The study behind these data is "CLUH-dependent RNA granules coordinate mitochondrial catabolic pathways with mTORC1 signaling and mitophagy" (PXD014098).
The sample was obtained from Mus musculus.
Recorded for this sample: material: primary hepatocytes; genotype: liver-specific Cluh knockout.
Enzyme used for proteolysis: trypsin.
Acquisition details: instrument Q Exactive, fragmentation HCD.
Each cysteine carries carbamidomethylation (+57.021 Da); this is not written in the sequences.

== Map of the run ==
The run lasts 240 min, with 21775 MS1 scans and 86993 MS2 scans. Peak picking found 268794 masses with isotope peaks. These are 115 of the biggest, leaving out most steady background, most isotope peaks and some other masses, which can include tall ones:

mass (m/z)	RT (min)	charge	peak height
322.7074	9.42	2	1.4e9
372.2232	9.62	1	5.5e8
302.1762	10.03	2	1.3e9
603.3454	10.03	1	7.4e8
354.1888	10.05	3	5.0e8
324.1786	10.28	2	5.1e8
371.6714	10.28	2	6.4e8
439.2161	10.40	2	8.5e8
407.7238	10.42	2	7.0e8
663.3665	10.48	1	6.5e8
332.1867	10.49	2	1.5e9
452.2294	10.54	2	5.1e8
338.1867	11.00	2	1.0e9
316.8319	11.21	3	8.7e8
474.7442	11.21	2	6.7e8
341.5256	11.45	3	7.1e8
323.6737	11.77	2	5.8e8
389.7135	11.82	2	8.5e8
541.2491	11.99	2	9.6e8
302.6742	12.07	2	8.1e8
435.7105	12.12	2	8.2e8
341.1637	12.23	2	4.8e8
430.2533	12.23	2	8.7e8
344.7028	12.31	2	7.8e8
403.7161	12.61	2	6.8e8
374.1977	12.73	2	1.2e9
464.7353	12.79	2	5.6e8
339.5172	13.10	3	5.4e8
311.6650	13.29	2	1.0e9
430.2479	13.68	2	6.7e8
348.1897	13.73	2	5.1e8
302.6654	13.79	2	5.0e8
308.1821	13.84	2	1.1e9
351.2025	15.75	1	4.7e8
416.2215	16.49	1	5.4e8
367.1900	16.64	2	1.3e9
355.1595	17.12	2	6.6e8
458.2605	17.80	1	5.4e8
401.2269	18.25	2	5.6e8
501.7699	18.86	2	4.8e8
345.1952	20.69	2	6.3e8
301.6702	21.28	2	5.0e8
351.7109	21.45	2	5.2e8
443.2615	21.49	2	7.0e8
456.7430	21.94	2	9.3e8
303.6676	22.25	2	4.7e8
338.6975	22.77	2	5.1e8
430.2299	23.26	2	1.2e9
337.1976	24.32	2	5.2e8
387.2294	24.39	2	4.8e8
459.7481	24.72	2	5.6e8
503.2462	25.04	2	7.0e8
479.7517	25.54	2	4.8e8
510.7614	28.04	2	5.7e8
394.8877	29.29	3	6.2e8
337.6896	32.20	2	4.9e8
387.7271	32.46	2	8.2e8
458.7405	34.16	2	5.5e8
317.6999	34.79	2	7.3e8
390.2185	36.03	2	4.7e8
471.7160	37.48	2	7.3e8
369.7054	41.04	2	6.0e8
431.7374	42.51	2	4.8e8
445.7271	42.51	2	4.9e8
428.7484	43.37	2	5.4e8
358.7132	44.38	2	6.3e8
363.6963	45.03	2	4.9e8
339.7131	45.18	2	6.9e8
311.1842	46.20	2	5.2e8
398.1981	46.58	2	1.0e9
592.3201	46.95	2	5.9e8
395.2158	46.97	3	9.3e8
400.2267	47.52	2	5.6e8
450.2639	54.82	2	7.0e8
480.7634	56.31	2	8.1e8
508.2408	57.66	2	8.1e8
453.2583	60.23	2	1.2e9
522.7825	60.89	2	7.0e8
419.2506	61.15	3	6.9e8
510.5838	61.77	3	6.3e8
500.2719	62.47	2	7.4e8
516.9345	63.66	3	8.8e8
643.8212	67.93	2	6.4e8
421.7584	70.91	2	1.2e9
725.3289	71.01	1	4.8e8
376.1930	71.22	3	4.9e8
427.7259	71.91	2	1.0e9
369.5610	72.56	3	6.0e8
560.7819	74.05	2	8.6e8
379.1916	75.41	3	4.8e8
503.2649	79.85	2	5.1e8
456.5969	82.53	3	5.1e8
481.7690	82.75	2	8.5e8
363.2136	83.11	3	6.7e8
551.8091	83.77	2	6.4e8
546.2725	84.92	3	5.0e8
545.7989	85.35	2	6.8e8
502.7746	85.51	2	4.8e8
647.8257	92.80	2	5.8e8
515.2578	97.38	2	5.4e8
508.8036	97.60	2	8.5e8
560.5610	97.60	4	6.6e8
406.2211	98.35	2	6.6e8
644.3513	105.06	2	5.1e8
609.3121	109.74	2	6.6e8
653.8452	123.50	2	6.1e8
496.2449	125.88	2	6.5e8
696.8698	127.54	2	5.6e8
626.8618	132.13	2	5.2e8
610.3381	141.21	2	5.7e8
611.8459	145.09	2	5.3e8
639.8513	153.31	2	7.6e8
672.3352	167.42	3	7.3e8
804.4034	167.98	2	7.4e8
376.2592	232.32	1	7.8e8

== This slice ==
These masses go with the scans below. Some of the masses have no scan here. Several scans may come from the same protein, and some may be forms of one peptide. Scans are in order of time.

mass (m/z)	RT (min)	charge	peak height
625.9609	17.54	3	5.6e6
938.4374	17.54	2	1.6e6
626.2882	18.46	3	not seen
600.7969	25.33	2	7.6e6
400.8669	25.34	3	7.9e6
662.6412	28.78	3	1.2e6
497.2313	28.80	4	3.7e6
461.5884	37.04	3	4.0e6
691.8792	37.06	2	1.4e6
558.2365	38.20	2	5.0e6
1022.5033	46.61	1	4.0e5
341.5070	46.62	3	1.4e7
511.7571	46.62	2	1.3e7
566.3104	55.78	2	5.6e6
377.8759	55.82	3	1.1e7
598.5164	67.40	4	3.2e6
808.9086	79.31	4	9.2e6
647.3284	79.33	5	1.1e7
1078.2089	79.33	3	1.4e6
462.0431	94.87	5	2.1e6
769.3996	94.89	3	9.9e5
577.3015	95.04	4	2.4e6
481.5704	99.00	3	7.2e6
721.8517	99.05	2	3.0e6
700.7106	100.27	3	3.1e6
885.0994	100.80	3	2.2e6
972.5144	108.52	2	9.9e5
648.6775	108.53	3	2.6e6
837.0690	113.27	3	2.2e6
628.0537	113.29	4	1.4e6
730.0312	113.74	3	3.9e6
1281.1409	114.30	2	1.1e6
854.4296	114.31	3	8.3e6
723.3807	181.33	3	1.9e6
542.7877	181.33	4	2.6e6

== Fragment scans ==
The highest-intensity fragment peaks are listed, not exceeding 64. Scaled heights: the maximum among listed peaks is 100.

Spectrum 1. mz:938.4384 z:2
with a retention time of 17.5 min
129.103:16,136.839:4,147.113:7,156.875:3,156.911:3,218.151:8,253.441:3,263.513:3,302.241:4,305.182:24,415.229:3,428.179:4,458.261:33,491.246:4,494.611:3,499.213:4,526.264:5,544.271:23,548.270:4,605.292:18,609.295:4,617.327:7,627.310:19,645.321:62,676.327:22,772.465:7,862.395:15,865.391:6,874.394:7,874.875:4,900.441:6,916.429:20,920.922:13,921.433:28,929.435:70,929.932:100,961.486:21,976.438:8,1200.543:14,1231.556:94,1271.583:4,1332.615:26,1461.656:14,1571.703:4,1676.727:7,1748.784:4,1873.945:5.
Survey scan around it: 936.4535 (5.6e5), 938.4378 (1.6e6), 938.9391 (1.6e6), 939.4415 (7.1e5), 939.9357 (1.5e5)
Fragment ions: 147.113 [y1], 218.151 [y2], 305.182 [y3], 491.246 [y5], 548.270 [y6], 605.292 [y7], 676.327 [y8], 862.395 [y10], 976.438 [y11], 1231.556 [y14], 1332.615 [y15], 1461.656 [y16], 1676.727 [y19], 874.394 [y20 2+], 415.229 [b5], 544.271 [b6], 645.321 [b7], 900.441 [b10], 1200.543 [b13], 1271.583 [b14], 1571.703 [b18], 865.391 [b20 2+], 129.103 [y1-H2O], 526.264 [b6-H2O], 627.310 [b7-H2O], 617.327 [a7], 929.435 [p-H2O 2+], 929.932 [p-NH3 2+]
Potential peptides: {"KAGGTETPSANGEAGGGESAK": "99%"}
Source protein: DnaJ homolog subfamily B member 12 (Dnajb12, Q9QYI4)

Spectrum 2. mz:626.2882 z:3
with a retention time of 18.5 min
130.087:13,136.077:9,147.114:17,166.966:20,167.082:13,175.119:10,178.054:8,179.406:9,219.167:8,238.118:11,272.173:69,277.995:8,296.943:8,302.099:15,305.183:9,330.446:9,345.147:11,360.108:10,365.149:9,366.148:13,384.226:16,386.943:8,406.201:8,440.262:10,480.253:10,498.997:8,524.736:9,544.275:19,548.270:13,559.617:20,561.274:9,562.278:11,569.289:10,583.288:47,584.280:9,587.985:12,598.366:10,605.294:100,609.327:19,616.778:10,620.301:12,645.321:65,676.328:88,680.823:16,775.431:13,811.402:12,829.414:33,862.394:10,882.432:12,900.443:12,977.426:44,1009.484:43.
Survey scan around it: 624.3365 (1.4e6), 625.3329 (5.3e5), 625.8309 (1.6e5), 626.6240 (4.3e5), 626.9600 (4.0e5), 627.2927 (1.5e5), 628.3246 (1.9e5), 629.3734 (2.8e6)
Against scan 1, the neutral mass is about 0.98 Da heavier. Shared peaks include that scan's b7, b10, y1, y3, y6, y7, y8 and y10. Shifted by that mass: scan 1's y11 to 977.426.
Fragment ions: 147.114 [y1], 305.183 [y3], 548.270 [y6], 605.294 [y7], 676.328 [y8], 862.394 [y10], 977.426 [y11], 524.736 [y12 2+], 616.778 [y14 2+], 544.275 [b6], 645.321 [b7], 829.414 [b9], 900.443 [b10], 130.087 [y1-NH3], 811.402 [b9-H2O], 406.201 [b9-H2O 2+], 882.432 [b10-H2O], 302.099 [internal N(deam)GE]
Potential peptides: {"KAGGTETPSAN(deam)GEAGGGESAK": "99%"}
Source protein: DnaJ homolog subfamily B member 12 (Dnajb12, Q9QYI4)

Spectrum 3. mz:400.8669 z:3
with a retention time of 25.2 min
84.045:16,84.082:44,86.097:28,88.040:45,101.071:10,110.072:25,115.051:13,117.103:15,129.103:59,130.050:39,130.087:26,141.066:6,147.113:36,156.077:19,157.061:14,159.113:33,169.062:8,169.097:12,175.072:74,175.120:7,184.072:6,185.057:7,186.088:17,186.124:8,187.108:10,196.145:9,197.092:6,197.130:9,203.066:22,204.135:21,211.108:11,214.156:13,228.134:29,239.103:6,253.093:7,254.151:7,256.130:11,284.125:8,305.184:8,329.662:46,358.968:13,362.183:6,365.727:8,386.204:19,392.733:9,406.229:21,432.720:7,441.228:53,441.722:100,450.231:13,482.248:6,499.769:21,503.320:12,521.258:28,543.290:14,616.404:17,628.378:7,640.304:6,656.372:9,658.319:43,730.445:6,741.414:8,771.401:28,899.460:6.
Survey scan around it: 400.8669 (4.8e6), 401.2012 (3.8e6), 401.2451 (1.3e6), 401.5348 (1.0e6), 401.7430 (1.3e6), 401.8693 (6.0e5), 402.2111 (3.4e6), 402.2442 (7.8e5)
Fragment ions: 147.113 [y1], 204.135 [y2], 305.184 [y3], 406.229 [y4], 521.258 [y5], 658.319 [y6], 329.662 [y6 2+], 771.401 [y7], 386.204 [y7 2+], 899.460 [y8], 450.231 [y8 2+], 499.769 [y9 2+], 543.290 [y10 2+], 203.066 [b2], 129.103 [y1-H2O], 130.087 [y1-NH3], 186.124 [y2-H2O], 187.108 [y2-NH3], 640.304 [y6-H2O], 441.228 [y8-H2O 2+], 441.722 [y8-NH3 2+], 185.057 [b2-H2O], 284.125 [b3-H2O], 88.040 [a1], 175.072 [a2], 228.134 [internal VQ], 253.093 [internal HD], 84.045 [immonium Q-NH3], 84.082 [immonium K-NH3], 86.097 [immonium L/I], 101.071 [immonium Q], 110.072 [immonium H]
Potential peptides: {"DSVQIHDTTGK": "99%"}
Source protein: Fibrinogen gamma chain (Fgg, Q8VCM7)

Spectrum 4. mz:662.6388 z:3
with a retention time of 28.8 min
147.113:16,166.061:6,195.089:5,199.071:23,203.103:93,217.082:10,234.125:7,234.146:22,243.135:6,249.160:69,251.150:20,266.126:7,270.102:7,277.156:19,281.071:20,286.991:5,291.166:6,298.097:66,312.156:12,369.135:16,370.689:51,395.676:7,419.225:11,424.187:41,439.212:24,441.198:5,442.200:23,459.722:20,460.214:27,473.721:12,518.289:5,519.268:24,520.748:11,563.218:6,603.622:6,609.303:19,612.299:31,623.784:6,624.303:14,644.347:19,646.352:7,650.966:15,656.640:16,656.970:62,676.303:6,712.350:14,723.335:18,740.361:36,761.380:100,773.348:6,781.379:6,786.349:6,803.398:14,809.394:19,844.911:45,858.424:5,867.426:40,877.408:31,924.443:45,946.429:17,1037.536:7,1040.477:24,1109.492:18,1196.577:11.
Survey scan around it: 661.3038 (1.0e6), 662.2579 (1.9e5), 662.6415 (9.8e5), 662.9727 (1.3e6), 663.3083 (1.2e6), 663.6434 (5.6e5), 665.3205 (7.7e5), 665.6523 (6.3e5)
Fragment ions: 147.113 [y1], 234.146 [y2], 612.299 [y6], 740.361 [y7], 370.689 [y7 2+], 877.408 [y8], 439.212 [y8 2+], 1040.477 [y9], 520.748 [y9 2+], 1196.577 [y11], 712.350 [y13 2+], 809.394 [y15 2+], 844.911 [y16 2+], 298.097 [b2], 369.135 [b3], 563.218 [b5], 676.303 [b6], 395.676 [b7 2+], 424.187 [b8 2+], 946.429 [b9], 473.721 [b9 2+], 1109.492 [b10], 623.784 [b11 2+], 723.335 [y7-NH3], 786.349 [b15-H2O 2+], 270.102 [a2], 656.640 [p-H2O 3+], 656.970 [p-NH3 3+], 195.089 [internal GH], 251.150 [internal HL], 266.126 [internal HQ]
Potential peptides: {"CHAGHLNGVYHQGGTYSK": "99%"}
Source protein: Fibrinogen gamma chain (Fgg, Q8VCM7)

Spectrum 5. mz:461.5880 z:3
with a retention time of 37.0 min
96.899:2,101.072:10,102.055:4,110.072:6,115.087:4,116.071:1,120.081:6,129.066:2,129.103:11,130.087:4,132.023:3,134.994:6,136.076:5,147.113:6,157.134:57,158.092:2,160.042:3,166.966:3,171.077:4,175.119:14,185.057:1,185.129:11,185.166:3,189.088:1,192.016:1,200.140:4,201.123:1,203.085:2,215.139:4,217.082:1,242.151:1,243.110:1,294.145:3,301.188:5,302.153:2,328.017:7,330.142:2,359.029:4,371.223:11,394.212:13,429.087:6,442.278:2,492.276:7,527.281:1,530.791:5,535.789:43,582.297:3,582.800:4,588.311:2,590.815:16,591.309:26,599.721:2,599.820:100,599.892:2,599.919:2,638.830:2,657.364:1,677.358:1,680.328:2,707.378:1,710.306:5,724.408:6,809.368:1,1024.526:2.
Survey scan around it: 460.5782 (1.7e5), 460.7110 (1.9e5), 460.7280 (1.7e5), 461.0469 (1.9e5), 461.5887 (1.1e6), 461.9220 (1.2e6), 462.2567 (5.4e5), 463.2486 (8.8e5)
Fragment ions: 175.119 [y1], 371.223 [y6 2+], 492.276 [y8 2+], 535.789 [y9 2+], 599.820 [y10 2+], 185.129 [b2], 1024.526 [b9], 158.092 [y1-NH3], 724.408 [y6-NH3], 527.281 [y9-NH3 2+], 590.815 [y10-H2O 2+], 591.309 [y10-NH3 2+], 157.134 [a2], 242.151 [internal IQ], 243.110 [internal NQ], 330.142 [internal QSN], 101.072 [immonium Q], 102.055 [immonium E]
Potential peptides: {"AIQSNQPERALR": "99%"}
Source protein: DnaJ homolog subfamily B member 12 (Dnajb12, Q9QYI4)

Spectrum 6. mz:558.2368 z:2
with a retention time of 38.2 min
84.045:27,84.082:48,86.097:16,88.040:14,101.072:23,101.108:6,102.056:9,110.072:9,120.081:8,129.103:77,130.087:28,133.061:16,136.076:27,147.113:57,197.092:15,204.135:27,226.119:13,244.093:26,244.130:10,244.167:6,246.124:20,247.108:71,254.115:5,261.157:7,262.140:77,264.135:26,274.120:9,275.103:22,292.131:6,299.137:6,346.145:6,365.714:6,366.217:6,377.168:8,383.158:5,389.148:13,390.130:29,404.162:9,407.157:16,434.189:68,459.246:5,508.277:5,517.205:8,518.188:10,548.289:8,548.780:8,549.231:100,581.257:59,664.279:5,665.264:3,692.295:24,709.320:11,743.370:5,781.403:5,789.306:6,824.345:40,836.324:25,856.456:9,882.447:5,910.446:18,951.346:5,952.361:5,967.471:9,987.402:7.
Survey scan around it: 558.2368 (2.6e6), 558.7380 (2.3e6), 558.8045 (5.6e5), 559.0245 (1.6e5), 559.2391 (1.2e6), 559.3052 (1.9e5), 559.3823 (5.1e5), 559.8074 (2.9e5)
Fragment ions: 147.113 [y1], 262.140 [y2], 377.168 [y3], 434.189 [y4], 581.257 [y5], 709.320 [y6], 824.345 [y7], 987.402 [y8], 292.131 [b2], 407.157 [b3], 129.103 [y1-H2O], 130.087 [y1-NH3], 244.130 [y2-H2O], 692.295 [y6-NH3], 404.162 [y7-NH3 2+], 274.120 [b2-H2O], 275.103 [b2-NH3], 389.148 [b3-H2O], 390.130 [b3-NH3], 517.205 [b4-H2O], 518.188 [b4-NH3], 664.279 [b5-H2O], 665.264 [b5-NH3], 836.324 [b7-H2O], 951.346 [b8-H2O], 101.072 [a1], 264.135 [a2], 549.231 [p-H2O 2+], 244.093 [internal DQ], 84.045 [immonium Q-NH3], 84.082 [immonium K-NH3], 88.040 [immonium D], 101.108 [immonium K], 120.081 [immonium F], 136.076 [immonium Y]
Potential peptides: {"QYDQFGDDK": "99%"}
Source protein: DnaJ homolog subfamily B member 12 (Dnajb12, Q9QYI4)

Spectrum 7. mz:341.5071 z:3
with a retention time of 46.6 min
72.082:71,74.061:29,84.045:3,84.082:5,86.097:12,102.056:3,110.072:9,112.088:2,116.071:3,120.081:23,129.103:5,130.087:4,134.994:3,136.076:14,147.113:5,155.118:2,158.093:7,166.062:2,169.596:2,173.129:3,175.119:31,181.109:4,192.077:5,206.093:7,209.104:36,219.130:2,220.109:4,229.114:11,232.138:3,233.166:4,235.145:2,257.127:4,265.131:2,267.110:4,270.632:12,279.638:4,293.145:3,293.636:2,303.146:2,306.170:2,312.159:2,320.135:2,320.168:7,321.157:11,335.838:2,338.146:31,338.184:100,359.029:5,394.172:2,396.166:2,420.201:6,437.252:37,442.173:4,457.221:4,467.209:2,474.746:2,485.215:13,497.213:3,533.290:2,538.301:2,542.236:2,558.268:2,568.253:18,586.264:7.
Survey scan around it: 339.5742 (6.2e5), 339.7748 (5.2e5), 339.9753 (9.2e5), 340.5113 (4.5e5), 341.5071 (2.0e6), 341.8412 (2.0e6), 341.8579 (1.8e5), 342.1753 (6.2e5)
Fragment ions: 175.119 [y1], 338.184 [y2], 169.596 [y2 2+], 437.252 [y3], 219.130 [y3 2+], 538.301 [y4], 209.104 [b2], 338.146 [b3], 485.215 [b4], 586.264 [b5], 293.636 [b5 2+], 158.093 [y1-NH3], 321.157 [y2-NH3], 320.135 [b3-H2O], 467.209 [b4-H2O], 568.253 [b5-H2O], 181.109 [a2], 457.221 [a4], 558.268 [a5], 267.110 [internal HE], 72.082 [immonium V], 74.061 [immonium T], 84.045 [immonium E-H2O], 102.056 [immonium E], 110.072 [immonium H], 112.088 [immonium R-NH3], 120.081 [immonium F], 136.076 [immonium Y]
Potential peptides: {"AHEFTVYR": "99%"}
Source protein: BOS complex subunit NCLN (Ncln, Q8VCM8)

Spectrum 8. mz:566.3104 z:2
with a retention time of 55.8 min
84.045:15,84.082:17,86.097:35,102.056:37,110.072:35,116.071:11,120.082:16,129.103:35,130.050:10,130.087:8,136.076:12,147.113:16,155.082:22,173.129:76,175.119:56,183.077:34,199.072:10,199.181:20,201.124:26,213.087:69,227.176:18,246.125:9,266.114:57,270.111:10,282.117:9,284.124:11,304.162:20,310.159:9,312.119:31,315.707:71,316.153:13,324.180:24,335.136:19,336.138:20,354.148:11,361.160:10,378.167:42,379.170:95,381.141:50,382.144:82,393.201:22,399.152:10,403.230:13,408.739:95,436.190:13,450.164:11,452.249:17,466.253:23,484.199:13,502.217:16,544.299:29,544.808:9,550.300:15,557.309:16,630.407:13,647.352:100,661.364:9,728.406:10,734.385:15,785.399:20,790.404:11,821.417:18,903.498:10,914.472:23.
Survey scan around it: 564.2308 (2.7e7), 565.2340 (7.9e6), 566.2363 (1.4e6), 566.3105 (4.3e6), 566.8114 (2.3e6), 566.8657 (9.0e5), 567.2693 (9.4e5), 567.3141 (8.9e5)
Fragment ions: 175.119 [y1], 630.407 [y5], 315.707 [y5 2+], 408.739 [y7 2+], 466.253 [y8 2+], 201.124 [b2], 316.153 [b3], 502.217 [b5], 728.406 [y6-NH3], 914.472 [y8-NH3], 173.129 [a2], 557.309 [p-H2O 2+], 86.097 [immonium L/I]
Potential peptides: {"TVDADVLSRR": "90%"}
Source protein: BOS complex subunit NCLN (Ncln, Q8VCM8)

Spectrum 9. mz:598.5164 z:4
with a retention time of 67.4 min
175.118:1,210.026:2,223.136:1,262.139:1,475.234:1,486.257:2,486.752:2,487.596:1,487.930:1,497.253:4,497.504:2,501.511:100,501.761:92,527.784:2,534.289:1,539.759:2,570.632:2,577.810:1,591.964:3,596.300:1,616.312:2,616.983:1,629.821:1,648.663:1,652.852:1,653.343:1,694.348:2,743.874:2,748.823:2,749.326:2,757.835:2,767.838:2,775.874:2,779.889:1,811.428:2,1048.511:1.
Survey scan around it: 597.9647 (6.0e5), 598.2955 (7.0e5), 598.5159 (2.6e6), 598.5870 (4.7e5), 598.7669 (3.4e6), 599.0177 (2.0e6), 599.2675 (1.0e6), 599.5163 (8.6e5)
Fragment ions: nothing assigned
Potential peptides: unidentified

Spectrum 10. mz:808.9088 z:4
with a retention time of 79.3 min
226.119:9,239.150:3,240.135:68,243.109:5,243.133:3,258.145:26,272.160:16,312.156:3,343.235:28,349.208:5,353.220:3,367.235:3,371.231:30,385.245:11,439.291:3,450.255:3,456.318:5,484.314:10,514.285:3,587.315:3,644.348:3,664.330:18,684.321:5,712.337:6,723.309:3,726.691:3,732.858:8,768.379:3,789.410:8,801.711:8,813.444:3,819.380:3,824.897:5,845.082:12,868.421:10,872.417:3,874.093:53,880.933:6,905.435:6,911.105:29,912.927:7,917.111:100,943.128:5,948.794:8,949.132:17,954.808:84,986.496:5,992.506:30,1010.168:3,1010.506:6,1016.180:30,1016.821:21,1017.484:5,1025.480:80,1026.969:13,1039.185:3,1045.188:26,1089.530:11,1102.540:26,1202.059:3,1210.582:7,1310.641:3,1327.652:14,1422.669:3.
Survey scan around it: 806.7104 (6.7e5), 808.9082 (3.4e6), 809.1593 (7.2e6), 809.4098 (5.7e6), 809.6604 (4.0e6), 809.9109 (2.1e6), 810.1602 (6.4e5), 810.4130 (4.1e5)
Fragment ions: 349.208 [y3], 450.255 [y4], 587.315 [y5], 789.410 [y7], 1102.540 [y10], 1327.652 [y12], 664.330 [y12 2+], 732.858 [y13 2+], 912.927 [y17 2+], 1025.480 [y19 2+], 1089.530 [y20 2+], 726.691 [y20 3+], 1210.582 [y22 2+], 845.082 [y23 3+], 1310.641 [y24 2+], 874.093 [y24 3+], 917.111 [y25 3+], 954.808 [y26 3+], 992.506 [y27 3+], 1016.180 [y28 3+], 1045.188 [y29 3+], 258.145 [b3], 371.231 [b4], 484.314 [b5], 1202.059 [y22-NH3 2+], 240.135 [b3-H2O], 353.220 [b4-H2O], 343.235 [a4], 456.318 [a5], 226.119 [internal PQ], 243.109 [internal NQ], 243.133 [internal IE], 272.160 [internal SAL], 385.245 [internal SALI]
Potential peptides: {"VSALIESLNQKPQSTGDHPQPTDTTHTTTK": "99%"}
Source protein: DnaJ homolog subfamily B member 12 (Dnajb12, Q9QYI4)

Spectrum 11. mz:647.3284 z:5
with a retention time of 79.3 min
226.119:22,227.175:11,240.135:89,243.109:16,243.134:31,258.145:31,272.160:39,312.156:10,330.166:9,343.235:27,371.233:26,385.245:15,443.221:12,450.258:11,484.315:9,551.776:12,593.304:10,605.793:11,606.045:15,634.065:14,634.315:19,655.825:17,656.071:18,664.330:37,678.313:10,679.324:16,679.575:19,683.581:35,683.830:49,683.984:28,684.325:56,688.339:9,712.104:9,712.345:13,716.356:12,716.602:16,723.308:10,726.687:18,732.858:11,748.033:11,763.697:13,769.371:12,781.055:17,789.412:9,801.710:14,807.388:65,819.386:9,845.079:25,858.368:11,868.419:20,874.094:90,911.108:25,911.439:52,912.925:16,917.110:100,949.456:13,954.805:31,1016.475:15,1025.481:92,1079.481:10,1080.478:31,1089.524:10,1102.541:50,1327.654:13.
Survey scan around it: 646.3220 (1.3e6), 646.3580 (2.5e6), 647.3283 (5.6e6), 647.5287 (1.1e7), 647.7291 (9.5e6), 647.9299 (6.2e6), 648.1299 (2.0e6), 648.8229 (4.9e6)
The same neutral mass as scan 10, in a different charge state and at about the same time. Recurring here: scan 10's y17 2+, y19 2+, y20 2+, y20 3+, y23 3+, y24 3+, y25 3+ and y26 3+.
Fragment ions: 450.258 [y4], 789.412 [y7], 1102.541 [y10], 551.776 [y10 2+], 1327.654 [y12], 664.330 [y12 2+], 443.221 [y12 3+], 732.858 [y13 2+], 912.925 [y17 2+], 1025.481 [y19 2+], 683.984 [y19 3+], 1089.524 [y20 2+], 726.687 [y20 3+], 769.371 [y21 3+], 807.388 [y22 3+], 845.079 [y23 3+], 874.094 [y24 3+], 917.110 [y25 3+], 954.805 [y26 3+], 258.145 [b3], 371.233 [b4], 484.315 [b5], 1016.475 [y19-H2O 2+], 240.135 [b3-H2O], 343.235 [a4], 226.119 [internal PQ], 227.175 [internal LI], 243.109 [internal NQ], 243.134 [internal IE], 272.160 [internal SAL], 312.156 [internal IES-H2O], 330.166 [internal IES], 385.245 [internal SALI], 684.325 [y19 3+ M+1]
Potential peptides: {"VSALIESLNQKPQSTGDHPQPTDTTHTTTK": "99%"}
Source protein: DnaJ homolog subfamily B member 12 (Dnajb12, Q9QYI4)

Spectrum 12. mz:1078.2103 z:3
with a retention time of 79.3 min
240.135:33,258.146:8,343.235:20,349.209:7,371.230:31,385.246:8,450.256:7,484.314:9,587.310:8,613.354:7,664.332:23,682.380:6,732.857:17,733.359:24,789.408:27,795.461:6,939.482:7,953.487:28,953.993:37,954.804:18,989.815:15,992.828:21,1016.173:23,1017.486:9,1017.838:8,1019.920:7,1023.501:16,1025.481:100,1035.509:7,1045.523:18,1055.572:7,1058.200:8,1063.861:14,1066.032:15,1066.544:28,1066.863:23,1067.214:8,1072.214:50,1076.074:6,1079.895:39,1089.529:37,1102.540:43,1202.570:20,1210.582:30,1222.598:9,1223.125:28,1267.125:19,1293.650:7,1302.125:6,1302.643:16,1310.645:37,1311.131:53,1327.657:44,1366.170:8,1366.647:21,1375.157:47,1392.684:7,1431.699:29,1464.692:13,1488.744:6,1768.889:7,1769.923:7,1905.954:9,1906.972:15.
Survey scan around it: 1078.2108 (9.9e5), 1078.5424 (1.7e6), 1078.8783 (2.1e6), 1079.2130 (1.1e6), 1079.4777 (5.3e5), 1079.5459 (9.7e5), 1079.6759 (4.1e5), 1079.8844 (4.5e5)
Same neutral mass as scan 10, at another charge and at about the same time. Shared peaks include scan 10's y12, y12 2+, y13 2+, y19 2+, y20 2+, y22 2+, y24 2+ and y28 3+.
Fragment ions: 349.209 [y3], 450.256 [y4], 587.310 [y5], 789.408 [y7], 1102.540 [y10], 1327.657 [y12], 664.332 [y12 2+], 1464.692 [y13], 732.857 [y13 2+], 1025.481 [y19 2+], 1089.529 [y20 2+], 1210.582 [y22 2+], 1267.125 [y23 2+], 1310.645 [y24 2+], 1375.157 [y25 2+], 1431.699 [y26 2+], 1016.173 [y28 3+], 258.146 [b3], 371.230 [b4], 484.314 [b5], 613.354 [b6], 1055.572 [b10], 1768.889 [b17], 1905.954 [b18], 953.487 [b18 2+], 1066.032 [b20 2+], 1222.598 [b23 2+], 1302.125 [y24-NH3 2+], 1366.170 [y25-H2O 2+], 1366.647 [y25-NH3 2+], 240.135 [b3-H2O], 682.380 [b7-H2O], 795.461 [b8-H2O], 343.235 [a4], 1072.214 [p-H2O 3+], 385.246 [internal SALI], 733.359 [y13 2+ M+1], 953.993 [b18 2+ M+1], 1906.972 [b18 M+1]
Potential peptides: {"VSALIESLNQKPQSTGDHPQPTDTTHTTTK": "99%"}
Source protein: DnaJ homolog subfamily B member 12 (Dnajb12, Q9QYI4)

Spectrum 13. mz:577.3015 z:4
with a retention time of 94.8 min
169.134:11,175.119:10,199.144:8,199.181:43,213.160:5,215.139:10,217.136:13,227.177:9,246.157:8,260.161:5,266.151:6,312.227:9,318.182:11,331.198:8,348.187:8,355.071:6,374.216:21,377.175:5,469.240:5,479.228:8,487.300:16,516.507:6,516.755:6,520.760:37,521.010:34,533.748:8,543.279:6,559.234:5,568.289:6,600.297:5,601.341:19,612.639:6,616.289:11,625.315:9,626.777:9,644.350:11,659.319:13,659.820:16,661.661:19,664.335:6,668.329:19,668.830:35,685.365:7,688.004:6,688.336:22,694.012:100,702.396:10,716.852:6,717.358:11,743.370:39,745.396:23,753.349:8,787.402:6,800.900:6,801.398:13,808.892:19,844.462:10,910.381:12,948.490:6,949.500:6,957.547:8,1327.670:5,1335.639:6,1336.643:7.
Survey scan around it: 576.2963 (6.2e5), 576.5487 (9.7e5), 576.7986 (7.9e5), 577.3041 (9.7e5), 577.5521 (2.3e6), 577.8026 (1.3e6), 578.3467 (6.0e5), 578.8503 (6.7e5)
Fragment ions: 348.187 [y4], 479.228 [y5], 616.289 [y6], 753.349 [y7], 377.175 [y7 2+], 533.748 [y10 2+], 626.777 [y12 2+], 612.639 [y17 3+], 661.661 [y18 3+], 694.012 [y19 3+], 520.760 [y19 4+], 227.177 [b2], 199.181 [a2], 521.010 [y19 4+ M+1]
Potential peptides: {"IIPFNRLSIGEGQQHHMGGSK": "90%"}
Source protein: Fibrinogen gamma chain (Fgg, Q8VCM7)
Further peaks fit a co-eluting peptide: LNDHLANVAHYSPPATNLQAR, charge 4, m/z 576.30; its peaks: 175.119 [y1], 246.157 [y2], 374.216 [y3], 487.300 [y4], 601.341 [y5], 702.396 [y6], 948.490 [b9]

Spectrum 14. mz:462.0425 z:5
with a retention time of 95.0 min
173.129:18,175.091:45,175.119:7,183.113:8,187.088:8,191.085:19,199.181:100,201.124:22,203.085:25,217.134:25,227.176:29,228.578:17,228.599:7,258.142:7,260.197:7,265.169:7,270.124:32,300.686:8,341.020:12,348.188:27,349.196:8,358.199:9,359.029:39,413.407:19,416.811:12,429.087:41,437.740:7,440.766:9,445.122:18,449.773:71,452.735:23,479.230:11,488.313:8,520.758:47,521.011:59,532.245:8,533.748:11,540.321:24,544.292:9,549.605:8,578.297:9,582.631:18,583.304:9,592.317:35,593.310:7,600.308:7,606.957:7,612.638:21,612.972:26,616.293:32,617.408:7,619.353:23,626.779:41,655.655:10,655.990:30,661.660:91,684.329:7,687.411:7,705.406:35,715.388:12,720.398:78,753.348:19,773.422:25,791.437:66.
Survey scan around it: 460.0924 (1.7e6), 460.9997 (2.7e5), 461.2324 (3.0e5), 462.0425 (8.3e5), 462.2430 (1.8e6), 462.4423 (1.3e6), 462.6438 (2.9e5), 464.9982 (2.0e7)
Same neutral mass as scan 13, in a different charge state and at about the same time. The peaks in common include scan 13's y4, y5, y6, y7, y10 2+, y12 2+, y17 3+ and y18 3+.
Fragment ions: 348.188 [y4], 479.230 [y5], 616.293 [y6], 753.348 [y7], 533.748 [y10 2+], 626.779 [y12 2+], 612.638 [y17 3+], 661.660 [y18 3+], 416.811 [y19 5+], 227.176 [b2], 199.181 [a2], 715.388 [internal PFNRLS], 612.972 [y17 3+ M+1]
Potential peptides: {"IIPFNRLSIGEGQQHHMGGSK": "90%"}
Source protein: Fibrinogen gamma chain (Fgg, Q8VCM7)

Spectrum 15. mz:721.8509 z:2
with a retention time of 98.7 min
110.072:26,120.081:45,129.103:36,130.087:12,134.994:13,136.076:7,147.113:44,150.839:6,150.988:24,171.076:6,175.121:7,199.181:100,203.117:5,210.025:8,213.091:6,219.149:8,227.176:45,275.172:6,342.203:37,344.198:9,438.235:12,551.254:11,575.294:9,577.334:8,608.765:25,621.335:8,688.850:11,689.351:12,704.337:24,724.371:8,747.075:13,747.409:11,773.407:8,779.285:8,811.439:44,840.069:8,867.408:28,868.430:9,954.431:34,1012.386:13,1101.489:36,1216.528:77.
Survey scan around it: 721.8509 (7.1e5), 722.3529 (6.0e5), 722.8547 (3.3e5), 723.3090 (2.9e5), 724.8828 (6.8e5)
Fragment ions: 147.113 [y1], 275.172 [y2], 438.235 [y3], 575.294 [y4], 704.337 [y5], 867.408 [y6], 954.431 [y7], 551.254 [y8 2+], 1216.528 [y9], 608.765 [y9 2+], 227.176 [b2], 342.203 [b3], 129.103 [y1-H2O], 130.087 [y1-NH3], 199.181 [a2], 110.072 [immonium H], 120.081 [immonium F], 136.076 [immonium Y]
Potential peptides: {"LLDFSYEHYQK": "99%"}
Source protein: BOS complex subunit NCLN (Ncln, Q8VCM8)

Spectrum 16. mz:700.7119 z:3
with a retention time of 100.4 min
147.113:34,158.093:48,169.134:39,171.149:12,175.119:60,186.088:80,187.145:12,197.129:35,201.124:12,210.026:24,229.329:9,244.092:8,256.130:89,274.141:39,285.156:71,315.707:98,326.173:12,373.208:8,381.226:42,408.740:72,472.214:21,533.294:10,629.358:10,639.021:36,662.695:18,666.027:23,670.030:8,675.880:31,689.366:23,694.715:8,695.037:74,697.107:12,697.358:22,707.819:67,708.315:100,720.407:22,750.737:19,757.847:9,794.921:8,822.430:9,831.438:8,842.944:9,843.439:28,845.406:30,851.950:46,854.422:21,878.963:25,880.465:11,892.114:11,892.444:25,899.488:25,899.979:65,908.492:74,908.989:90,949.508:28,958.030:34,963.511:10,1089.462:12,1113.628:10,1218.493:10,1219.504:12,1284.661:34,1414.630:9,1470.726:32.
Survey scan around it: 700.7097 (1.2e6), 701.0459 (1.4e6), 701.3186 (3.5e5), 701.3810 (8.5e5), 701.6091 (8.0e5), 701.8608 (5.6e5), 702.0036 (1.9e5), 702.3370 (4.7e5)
Relative to scan 8, this peptide measures about 968.51 Da heavier. Shared peaks include that scan's y1, y5 2+ and y7 2+. Moved by the same mass: scan 8's b3 to 1284.661 (b12 here), b5 to 1470.726 (b14 here).
Fragment ions: 175.119 [y1], 315.707 [y5 2+], 408.740 [y7 2+], 794.921 [y14 2+], 851.950 [y15 2+], 908.492 [y16 2+], 958.030 [y17 2+], 639.021 [y17 3+], 662.695 [y18 3+], 186.088 [b2], 285.156 [b3], 1284.661 [b12], 1470.726 [b14], 963.511 [b18 2+], 842.944 [y15-H2O 2+], 843.439 [y15-NH3 2+], 899.488 [y16-H2O 2+], 899.979 [y16-NH3 2+], 949.508 [y17-NH3 2+], 158.093 [a2], 694.715 [p-H2O 3+], 695.037 [p-NH3 3+], 201.124 [internal TV], 908.989 [y16 2+ M+1]
Potential peptides: {"NAVLNTEARTVDADVLSRR": "90%"}
Source protein: BOS complex subunit NCLN (Ncln, Q8VCM8)

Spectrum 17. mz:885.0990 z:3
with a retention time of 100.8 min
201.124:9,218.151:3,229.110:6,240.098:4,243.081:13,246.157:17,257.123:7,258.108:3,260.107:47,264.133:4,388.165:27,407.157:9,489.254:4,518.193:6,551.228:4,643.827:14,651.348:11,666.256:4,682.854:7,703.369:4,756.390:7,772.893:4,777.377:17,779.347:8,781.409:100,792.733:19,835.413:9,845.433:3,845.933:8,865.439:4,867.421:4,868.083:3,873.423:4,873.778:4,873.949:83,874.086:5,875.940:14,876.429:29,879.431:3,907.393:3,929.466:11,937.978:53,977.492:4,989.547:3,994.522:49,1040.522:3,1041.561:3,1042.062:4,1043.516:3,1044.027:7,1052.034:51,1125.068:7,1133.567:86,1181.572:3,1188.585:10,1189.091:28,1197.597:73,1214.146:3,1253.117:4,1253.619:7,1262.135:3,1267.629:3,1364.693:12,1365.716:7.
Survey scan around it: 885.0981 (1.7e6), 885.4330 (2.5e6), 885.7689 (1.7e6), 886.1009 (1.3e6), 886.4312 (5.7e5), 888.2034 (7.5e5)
Fragment ions: 246.157 [y2], 703.369 [y6], 651.348 [y12 2+], 781.409 [y14 2+], 845.433 [y15 2+], 873.949 [y16 2+], 937.978 [y17 2+], 994.522 [y18 2+], 1052.034 [y19 2+], 1133.567 [y20 2+], 1197.597 [y21 2+], 260.107 [b2], 388.165 [b3], 551.228 [b4], 666.256 [b5], 779.347 [b6], 907.393 [b7], 772.893 [y14-NH3 2+], 865.439 [y16-NH3 2+], 929.466 [y17-NH3 2+], 1043.516 [y19-NH3 2+], 1188.585 [y21-H2O 2+], 1189.091 [y21-NH3 2+], 1253.117 [y22-NH3 2+], 243.081 [b2-NH3], 879.431 [p-NH3 3+], 257.123 [internal QQ], 407.157 [internal QYD], 1253.619 [y22-NH3 2+ M+1]
Potential peptides: {"MQQYDLQGQPYGTRNAVLNTEAR": "99%"}
Source protein: BOS complex subunit NCLN (Ncln, Q8VCM8)

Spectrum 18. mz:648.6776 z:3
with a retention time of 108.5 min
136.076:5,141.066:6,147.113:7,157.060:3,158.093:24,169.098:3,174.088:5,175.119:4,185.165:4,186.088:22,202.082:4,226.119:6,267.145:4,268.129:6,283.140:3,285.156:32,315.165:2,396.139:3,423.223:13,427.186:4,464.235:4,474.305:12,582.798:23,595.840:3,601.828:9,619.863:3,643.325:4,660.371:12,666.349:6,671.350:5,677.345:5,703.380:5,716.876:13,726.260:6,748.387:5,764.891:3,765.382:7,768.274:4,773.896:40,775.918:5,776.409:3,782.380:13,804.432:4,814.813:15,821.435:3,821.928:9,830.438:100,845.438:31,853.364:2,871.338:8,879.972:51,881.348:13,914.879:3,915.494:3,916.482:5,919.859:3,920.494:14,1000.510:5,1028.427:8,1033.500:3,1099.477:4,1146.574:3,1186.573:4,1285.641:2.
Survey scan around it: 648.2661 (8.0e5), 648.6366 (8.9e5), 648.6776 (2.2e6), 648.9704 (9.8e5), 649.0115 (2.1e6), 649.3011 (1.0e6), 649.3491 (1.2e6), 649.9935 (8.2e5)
Against scan 16, the neutral mass is about 156.10 Da lighter. Recurring here: scan 16's b2, b3 and y1. Moved by the same mass, divided by the ion's charge: scan 16's y14 2+ to 716.876 (y13 2+ here), y15 2+ to 773.896 (y14 2+ here), y16 2+ to 830.438 (y15 2+ here), y17 2+ to 879.972 (y16 2+ here).
Fragment ions: 175.119 [y1], 474.305 [y4], 660.371 [y6], 601.828 [y11 2+], 666.349 [y12 2+], 716.876 [y13 2+], 773.896 [y14 2+], 830.438 [y15 2+], 879.972 [y16 2+], 915.494 [y17 2+], 186.088 [b2], 285.156 [b3], 764.891 [y14-H2O 2+], 765.382 [y14-NH3 2+], 821.435 [y15-H2O 2+], 821.928 [y15-NH3 2+], 267.145 [b3-H2O], 268.129 [b3-NH3], 158.093 [a2]
Potential peptides: {"NAVLNTEARTVDADVLSR": "99%"}
Source protein: BOS complex subunit NCLN (Ncln, Q8VCM8)

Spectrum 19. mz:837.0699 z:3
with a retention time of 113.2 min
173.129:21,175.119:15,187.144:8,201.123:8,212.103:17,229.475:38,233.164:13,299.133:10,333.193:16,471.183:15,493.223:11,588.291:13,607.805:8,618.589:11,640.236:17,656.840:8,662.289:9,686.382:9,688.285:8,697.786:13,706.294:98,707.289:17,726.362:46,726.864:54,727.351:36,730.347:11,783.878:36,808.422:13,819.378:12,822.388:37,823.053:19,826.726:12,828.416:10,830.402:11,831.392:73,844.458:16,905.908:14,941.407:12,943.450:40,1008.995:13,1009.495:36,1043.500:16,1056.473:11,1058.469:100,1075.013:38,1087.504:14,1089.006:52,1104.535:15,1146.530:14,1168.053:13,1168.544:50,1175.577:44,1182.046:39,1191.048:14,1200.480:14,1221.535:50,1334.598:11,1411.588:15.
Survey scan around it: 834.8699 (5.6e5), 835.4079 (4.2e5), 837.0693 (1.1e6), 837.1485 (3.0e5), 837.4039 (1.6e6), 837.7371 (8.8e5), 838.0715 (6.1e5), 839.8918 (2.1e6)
Fragment ions: 333.193 [y2], 493.223 [y3], 1104.535 [y8], 1175.577 [y9], 588.291 [y9 2+], 726.362 [y11 2+], 783.878 [y12 2+], 905.908 [y14 2+], 727.351 [y17 3+], 201.123 [b2], 828.416 [b7], 943.450 [b8], 1058.469 [b9], 1221.535 [b10], 1008.995 [b17 2+], 1089.006 [b18 2+], 1182.046 [b19 2+], 1087.504 [y8-NH3], 1146.530 [y18-NH3 2+], 173.129 [a2], 831.392 [p-NH3 3+], 726.864 [y11 2+ M+1]
Potential peptides: {"TVERNVEDDYIANLRNNCWK": "99%"}
Source protein: DnaJ homolog subfamily B member 12 (Dnajb12, Q9QYI4)

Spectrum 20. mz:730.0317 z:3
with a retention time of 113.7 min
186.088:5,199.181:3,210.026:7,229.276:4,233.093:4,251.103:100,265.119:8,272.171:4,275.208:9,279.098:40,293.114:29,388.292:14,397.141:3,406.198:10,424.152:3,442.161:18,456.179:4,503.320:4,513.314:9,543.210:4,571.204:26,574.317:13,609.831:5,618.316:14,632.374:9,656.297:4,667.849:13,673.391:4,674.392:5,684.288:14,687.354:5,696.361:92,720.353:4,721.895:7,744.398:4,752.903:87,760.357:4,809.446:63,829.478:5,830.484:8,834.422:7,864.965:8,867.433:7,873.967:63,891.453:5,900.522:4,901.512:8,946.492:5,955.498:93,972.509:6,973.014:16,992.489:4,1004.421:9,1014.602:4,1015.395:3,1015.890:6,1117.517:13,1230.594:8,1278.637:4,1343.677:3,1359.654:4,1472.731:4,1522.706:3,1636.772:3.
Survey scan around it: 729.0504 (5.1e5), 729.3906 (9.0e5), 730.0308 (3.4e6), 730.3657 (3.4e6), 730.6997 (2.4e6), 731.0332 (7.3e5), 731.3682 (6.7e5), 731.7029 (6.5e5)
Fragment ions: 275.208 [y2], 388.292 [y3], 503.320 [y4], 834.422 [y7], 992.489 [y9], 618.316 [y11 2+], 667.849 [y12 2+], 696.361 [y13 2+], 752.903 [y14 2+], 809.446 [y15 2+], 873.967 [y16 2+], 955.498 [y17 2+], 279.098 [b2], 442.161 [b3], 571.204 [b4], 684.288 [b5], 687.354 [y13-H2O 2+], 864.965 [y16-H2O 2+], 946.492 [y17-H2O 2+], 424.152 [b3-H2O], 251.103 [a2], 543.210 [a4], 656.297 [a5], 265.119 [internal YE-CO], 293.114 [internal YE], 406.198 [internal YEI], 456.179 [internal YYE]
Potential peptides: {"DYYEILGVSRSASDEDLKK": "99%"}
Source protein: DnaJ homolog subfamily B member 12 (Dnajb12, Q9QYI4)
Further peaks fit a co-eluting peptide: ANEELAGVVAEVQK, charge 2, m/z 728.89; its peaks: 186.088 [b2], 574.317 [y5], 673.391 [y6], 829.478 [y8], 900.522 [y9]

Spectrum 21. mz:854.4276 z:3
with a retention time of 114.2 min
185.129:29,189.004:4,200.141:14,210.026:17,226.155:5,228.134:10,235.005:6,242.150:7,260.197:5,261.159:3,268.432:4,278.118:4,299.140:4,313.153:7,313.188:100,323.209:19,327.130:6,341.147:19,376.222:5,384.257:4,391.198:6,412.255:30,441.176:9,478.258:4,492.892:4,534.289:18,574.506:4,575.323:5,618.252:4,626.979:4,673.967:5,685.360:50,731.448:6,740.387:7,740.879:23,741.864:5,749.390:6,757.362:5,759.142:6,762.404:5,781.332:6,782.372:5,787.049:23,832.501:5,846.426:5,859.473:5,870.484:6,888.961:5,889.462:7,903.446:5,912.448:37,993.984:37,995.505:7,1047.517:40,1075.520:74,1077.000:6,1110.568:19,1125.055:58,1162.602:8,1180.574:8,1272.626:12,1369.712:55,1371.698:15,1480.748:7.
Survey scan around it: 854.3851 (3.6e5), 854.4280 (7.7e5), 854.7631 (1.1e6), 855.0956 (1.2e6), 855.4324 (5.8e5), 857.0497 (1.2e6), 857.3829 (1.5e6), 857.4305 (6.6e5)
Fragment ions: 376.222 [y3], 534.289 [y5], 762.404 [y7], 1047.517 [y10], 1369.712 [y13], 685.360 [y13 2+], 749.390 [y14 2+], 912.448 [y17 2+], 993.984 [y18 2+], 1075.520 [y19 2+], 1125.055 [y20 2+], 185.129 [b2], 313.188 [b3], 412.255 [b4], 575.323 [b5], 1480.748 [y14-NH3], 740.387 [y14-H2O 2+], 740.879 [y14-NH3 2+], 846.426 [y16-H2O 2+], 903.446 [y17-H2O 2+], 1180.574 [y21-NH3 2+], 200.141 [internal QV-CO], 226.155 [internal PK], 228.134 [internal QV], 242.150 [internal IQ], 323.209 [internal PPK], 327.130 [internal NPD], 341.147 [internal PDQ], 391.198 [internal QVY], 441.176 [internal YYN]
Potential peptides: {"AIQVYYNPDQPPKPGMIDSATQK": "99%"}
Source protein: Fibrinogen gamma chain (Fgg, Q8VCM7)

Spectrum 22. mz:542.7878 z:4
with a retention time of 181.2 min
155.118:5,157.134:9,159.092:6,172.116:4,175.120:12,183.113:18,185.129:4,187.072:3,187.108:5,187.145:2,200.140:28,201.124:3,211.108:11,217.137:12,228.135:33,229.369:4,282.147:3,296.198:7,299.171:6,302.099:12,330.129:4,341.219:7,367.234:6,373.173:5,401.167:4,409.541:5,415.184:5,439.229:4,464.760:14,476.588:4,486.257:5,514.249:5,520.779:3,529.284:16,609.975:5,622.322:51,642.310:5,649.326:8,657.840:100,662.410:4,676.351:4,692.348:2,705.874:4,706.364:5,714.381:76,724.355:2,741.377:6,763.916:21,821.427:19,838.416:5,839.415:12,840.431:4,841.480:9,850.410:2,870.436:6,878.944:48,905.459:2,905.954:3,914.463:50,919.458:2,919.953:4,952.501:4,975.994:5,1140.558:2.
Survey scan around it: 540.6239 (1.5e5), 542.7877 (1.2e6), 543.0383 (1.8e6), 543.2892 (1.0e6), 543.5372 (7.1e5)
Fragment ions: 175.120 [y1], 662.410 [y5], 464.760 [y7 2+], 529.284 [y8 2+], 622.322 [y9 2+], 657.840 [y10 2+], 714.381 [y11 2+], 476.588 [y11 3+], 763.916 [y12 2+], 821.427 [y13 2+], 878.944 [y14 2+], 914.463 [y15 2+], 609.975 [y15 3+], 228.135 [b2], 341.219 [b3], 642.310 [b6], 741.377 [b7], 905.459 [b15 2+], 649.326 [y10-NH3 2+], 705.874 [y11-NH3 2+], 870.436 [y14-NH3 2+], 905.954 [y15-NH3 2+], 211.108 [b2-NH3], 724.355 [b7-NH3], 200.140 [a2], 157.134 [internal LA-CO], 185.129 [internal LA], 187.072 [internal AD], 299.171 [internal NLA], 302.099 [internal ADD], 330.129 [internal DDV], 401.167 [internal ADDV], 415.184 [internal LADD], 159.092 [immonium W]
Potential peptides: {"INLADDVLAWEHERFAIR": "99%"}
Source protein: BOS complex subunit NCLN (Ncln, Q8VCM8)

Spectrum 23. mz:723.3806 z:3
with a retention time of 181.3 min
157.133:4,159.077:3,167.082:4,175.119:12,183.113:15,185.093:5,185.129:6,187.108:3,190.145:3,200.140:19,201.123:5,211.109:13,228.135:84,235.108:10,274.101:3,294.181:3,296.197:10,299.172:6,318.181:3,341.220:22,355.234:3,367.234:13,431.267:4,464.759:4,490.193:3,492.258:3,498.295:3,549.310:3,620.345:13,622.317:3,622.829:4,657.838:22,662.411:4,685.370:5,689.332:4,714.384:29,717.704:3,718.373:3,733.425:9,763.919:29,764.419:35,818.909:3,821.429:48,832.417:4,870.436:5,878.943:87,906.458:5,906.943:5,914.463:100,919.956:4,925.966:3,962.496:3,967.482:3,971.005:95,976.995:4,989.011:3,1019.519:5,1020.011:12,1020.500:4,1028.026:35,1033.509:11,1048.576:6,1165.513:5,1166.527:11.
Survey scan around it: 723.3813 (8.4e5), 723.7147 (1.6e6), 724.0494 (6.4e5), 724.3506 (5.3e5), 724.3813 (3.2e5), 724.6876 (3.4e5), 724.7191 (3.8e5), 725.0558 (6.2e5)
The same neutral mass as scan 22, at another charge and at about the same time. Recurring here: scan 22's y7 2+, y9 2+, y10 2+, y11 2+, y12 2+, y13 2+, y14 2+ and y15 2+.
Fragment ions: 175.119 [y1], 662.411 [y5], 464.759 [y7 2+], 622.317 [y9 2+], 657.838 [y10 2+], 714.384 [y11 2+], 763.919 [y12 2+], 821.429 [y13 2+], 878.943 [y14 2+], 914.463 [y15 2+], 971.005 [y16 2+], 1028.026 [y17 2+], 228.135 [b2], 341.220 [b3], 870.436 [y14-NH3 2+], 962.496 [y16-NH3 2+], 1019.519 [y17-NH3 2+], 211.109 [b2-NH3], 200.140 [a2], 717.704 [p-NH3 3+], 157.133 [internal LA-CO], 185.129 [internal LA], 299.172 [internal NLA], 764.419 [y12 2+ M+1]
Potential peptides: {"INLADDVLAWEHERFAIR": "99%"}
Source protein: BOS complex subunit NCLN (Ncln, Q8VCM8)

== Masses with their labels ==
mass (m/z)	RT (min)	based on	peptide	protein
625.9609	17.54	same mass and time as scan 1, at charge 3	KAGGTETPSANGEAGGGESAK	Dnajb12
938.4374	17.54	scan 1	KAGGTETPSANGEAGGGESAK	Dnajb12
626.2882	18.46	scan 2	KAGGTETPSAN(deam)GEAGGGESAK	Dnajb12
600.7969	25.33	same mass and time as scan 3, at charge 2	DSVQIHDTTGK	Fgg
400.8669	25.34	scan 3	DSVQIHDTTGK	Fgg
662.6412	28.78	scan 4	CHAGHLNGVYHQGGTYSK	Fgg
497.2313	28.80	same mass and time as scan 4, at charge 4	CHAGHLNGVYHQGGTYSK	Fgg
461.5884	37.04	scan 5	AIQSNQPERALR	Dnajb12
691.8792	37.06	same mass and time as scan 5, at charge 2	AIQSNQPERALR	Dnajb12
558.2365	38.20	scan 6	QYDQFGDDK	Dnajb12
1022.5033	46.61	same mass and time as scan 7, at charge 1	AHEFTVYR	Ncln
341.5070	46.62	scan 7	AHEFTVYR	Ncln
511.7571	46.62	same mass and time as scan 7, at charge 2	AHEFTVYR	Ncln
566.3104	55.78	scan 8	TVDADVLSRR	Ncln
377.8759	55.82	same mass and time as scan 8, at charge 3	TVDADVLSRR	Ncln
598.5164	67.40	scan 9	unassigned	-
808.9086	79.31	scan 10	VSALIESLNQKPQSTGDHPQPTDTTHTTTK	Dnajb12
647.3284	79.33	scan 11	VSALIESLNQKPQSTGDHPQPTDTTHTTTK	Dnajb12
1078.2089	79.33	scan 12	VSALIESLNQKPQSTGDHPQPTDTTHTTTK	Dnajb12
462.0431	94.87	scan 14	IIPFNRLSIGEGQQHHMGGSK	Fgg
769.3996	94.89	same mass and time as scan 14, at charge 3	IIPFNRLSIGEGQQHHMGGSK	Fgg
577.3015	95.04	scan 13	IIPFNRLSIGEGQQHHMGGSK	Fgg
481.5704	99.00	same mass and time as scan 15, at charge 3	LLDFSYEHYQK	Ncln
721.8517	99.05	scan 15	LLDFSYEHYQK	Ncln
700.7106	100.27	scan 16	NAVLNTEARTVDADVLSRR	Ncln
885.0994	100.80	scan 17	MQQYDLQGQPYGTRNAVLNTEAR	Ncln
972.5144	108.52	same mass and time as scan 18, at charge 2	NAVLNTEARTVDADVLSR	Ncln
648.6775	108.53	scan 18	NAVLNTEARTVDADVLSR	Ncln
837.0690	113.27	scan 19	TVERNVEDDYIANLRNNCWK	Dnajb12
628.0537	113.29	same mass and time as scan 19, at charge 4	TVERNVEDDYIANLRNNCWK	Dnajb12
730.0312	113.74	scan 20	DYYEILGVSRSASDEDLKK	Dnajb12
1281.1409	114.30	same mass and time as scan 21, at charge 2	AIQVYYNPDQPPKPGMIDSATQK	Fgg
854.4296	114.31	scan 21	AIQVYYNPDQPPKPGMIDSATQK	Fgg
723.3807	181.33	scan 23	INLADDVLAWEHERFAIR	Ncln
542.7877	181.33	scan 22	INLADDVLAWEHERFAIR	Ncln

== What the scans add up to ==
- Scans 1, 2, 5, 6, 10, 11, 12, 19 and 20: 6 peptides of DnaJ homolog subfamily B member 12 (Dnajb12, Q9QYI4). These scans cover residues 18-29, 43-93, 111-129, 170-178 and 313-332 of its 376 residues.
- Scans 3, 4, 13, 14 and 21: 4 peptides of Fibrinogen gamma chain (Fgg, Q8VCM7). These scans cover residues 88-110, 166-176, 364-381 and 411-431 of its 436 residues.
- Scans 7, 8, 15, 16, 17, 18, 22 and 23: 7 peptides of BOS complex subunit NCLN (Ncln, Q8VCM8). These scans cover residues 43-83, 89-99 and 361-378 of its 563 residues.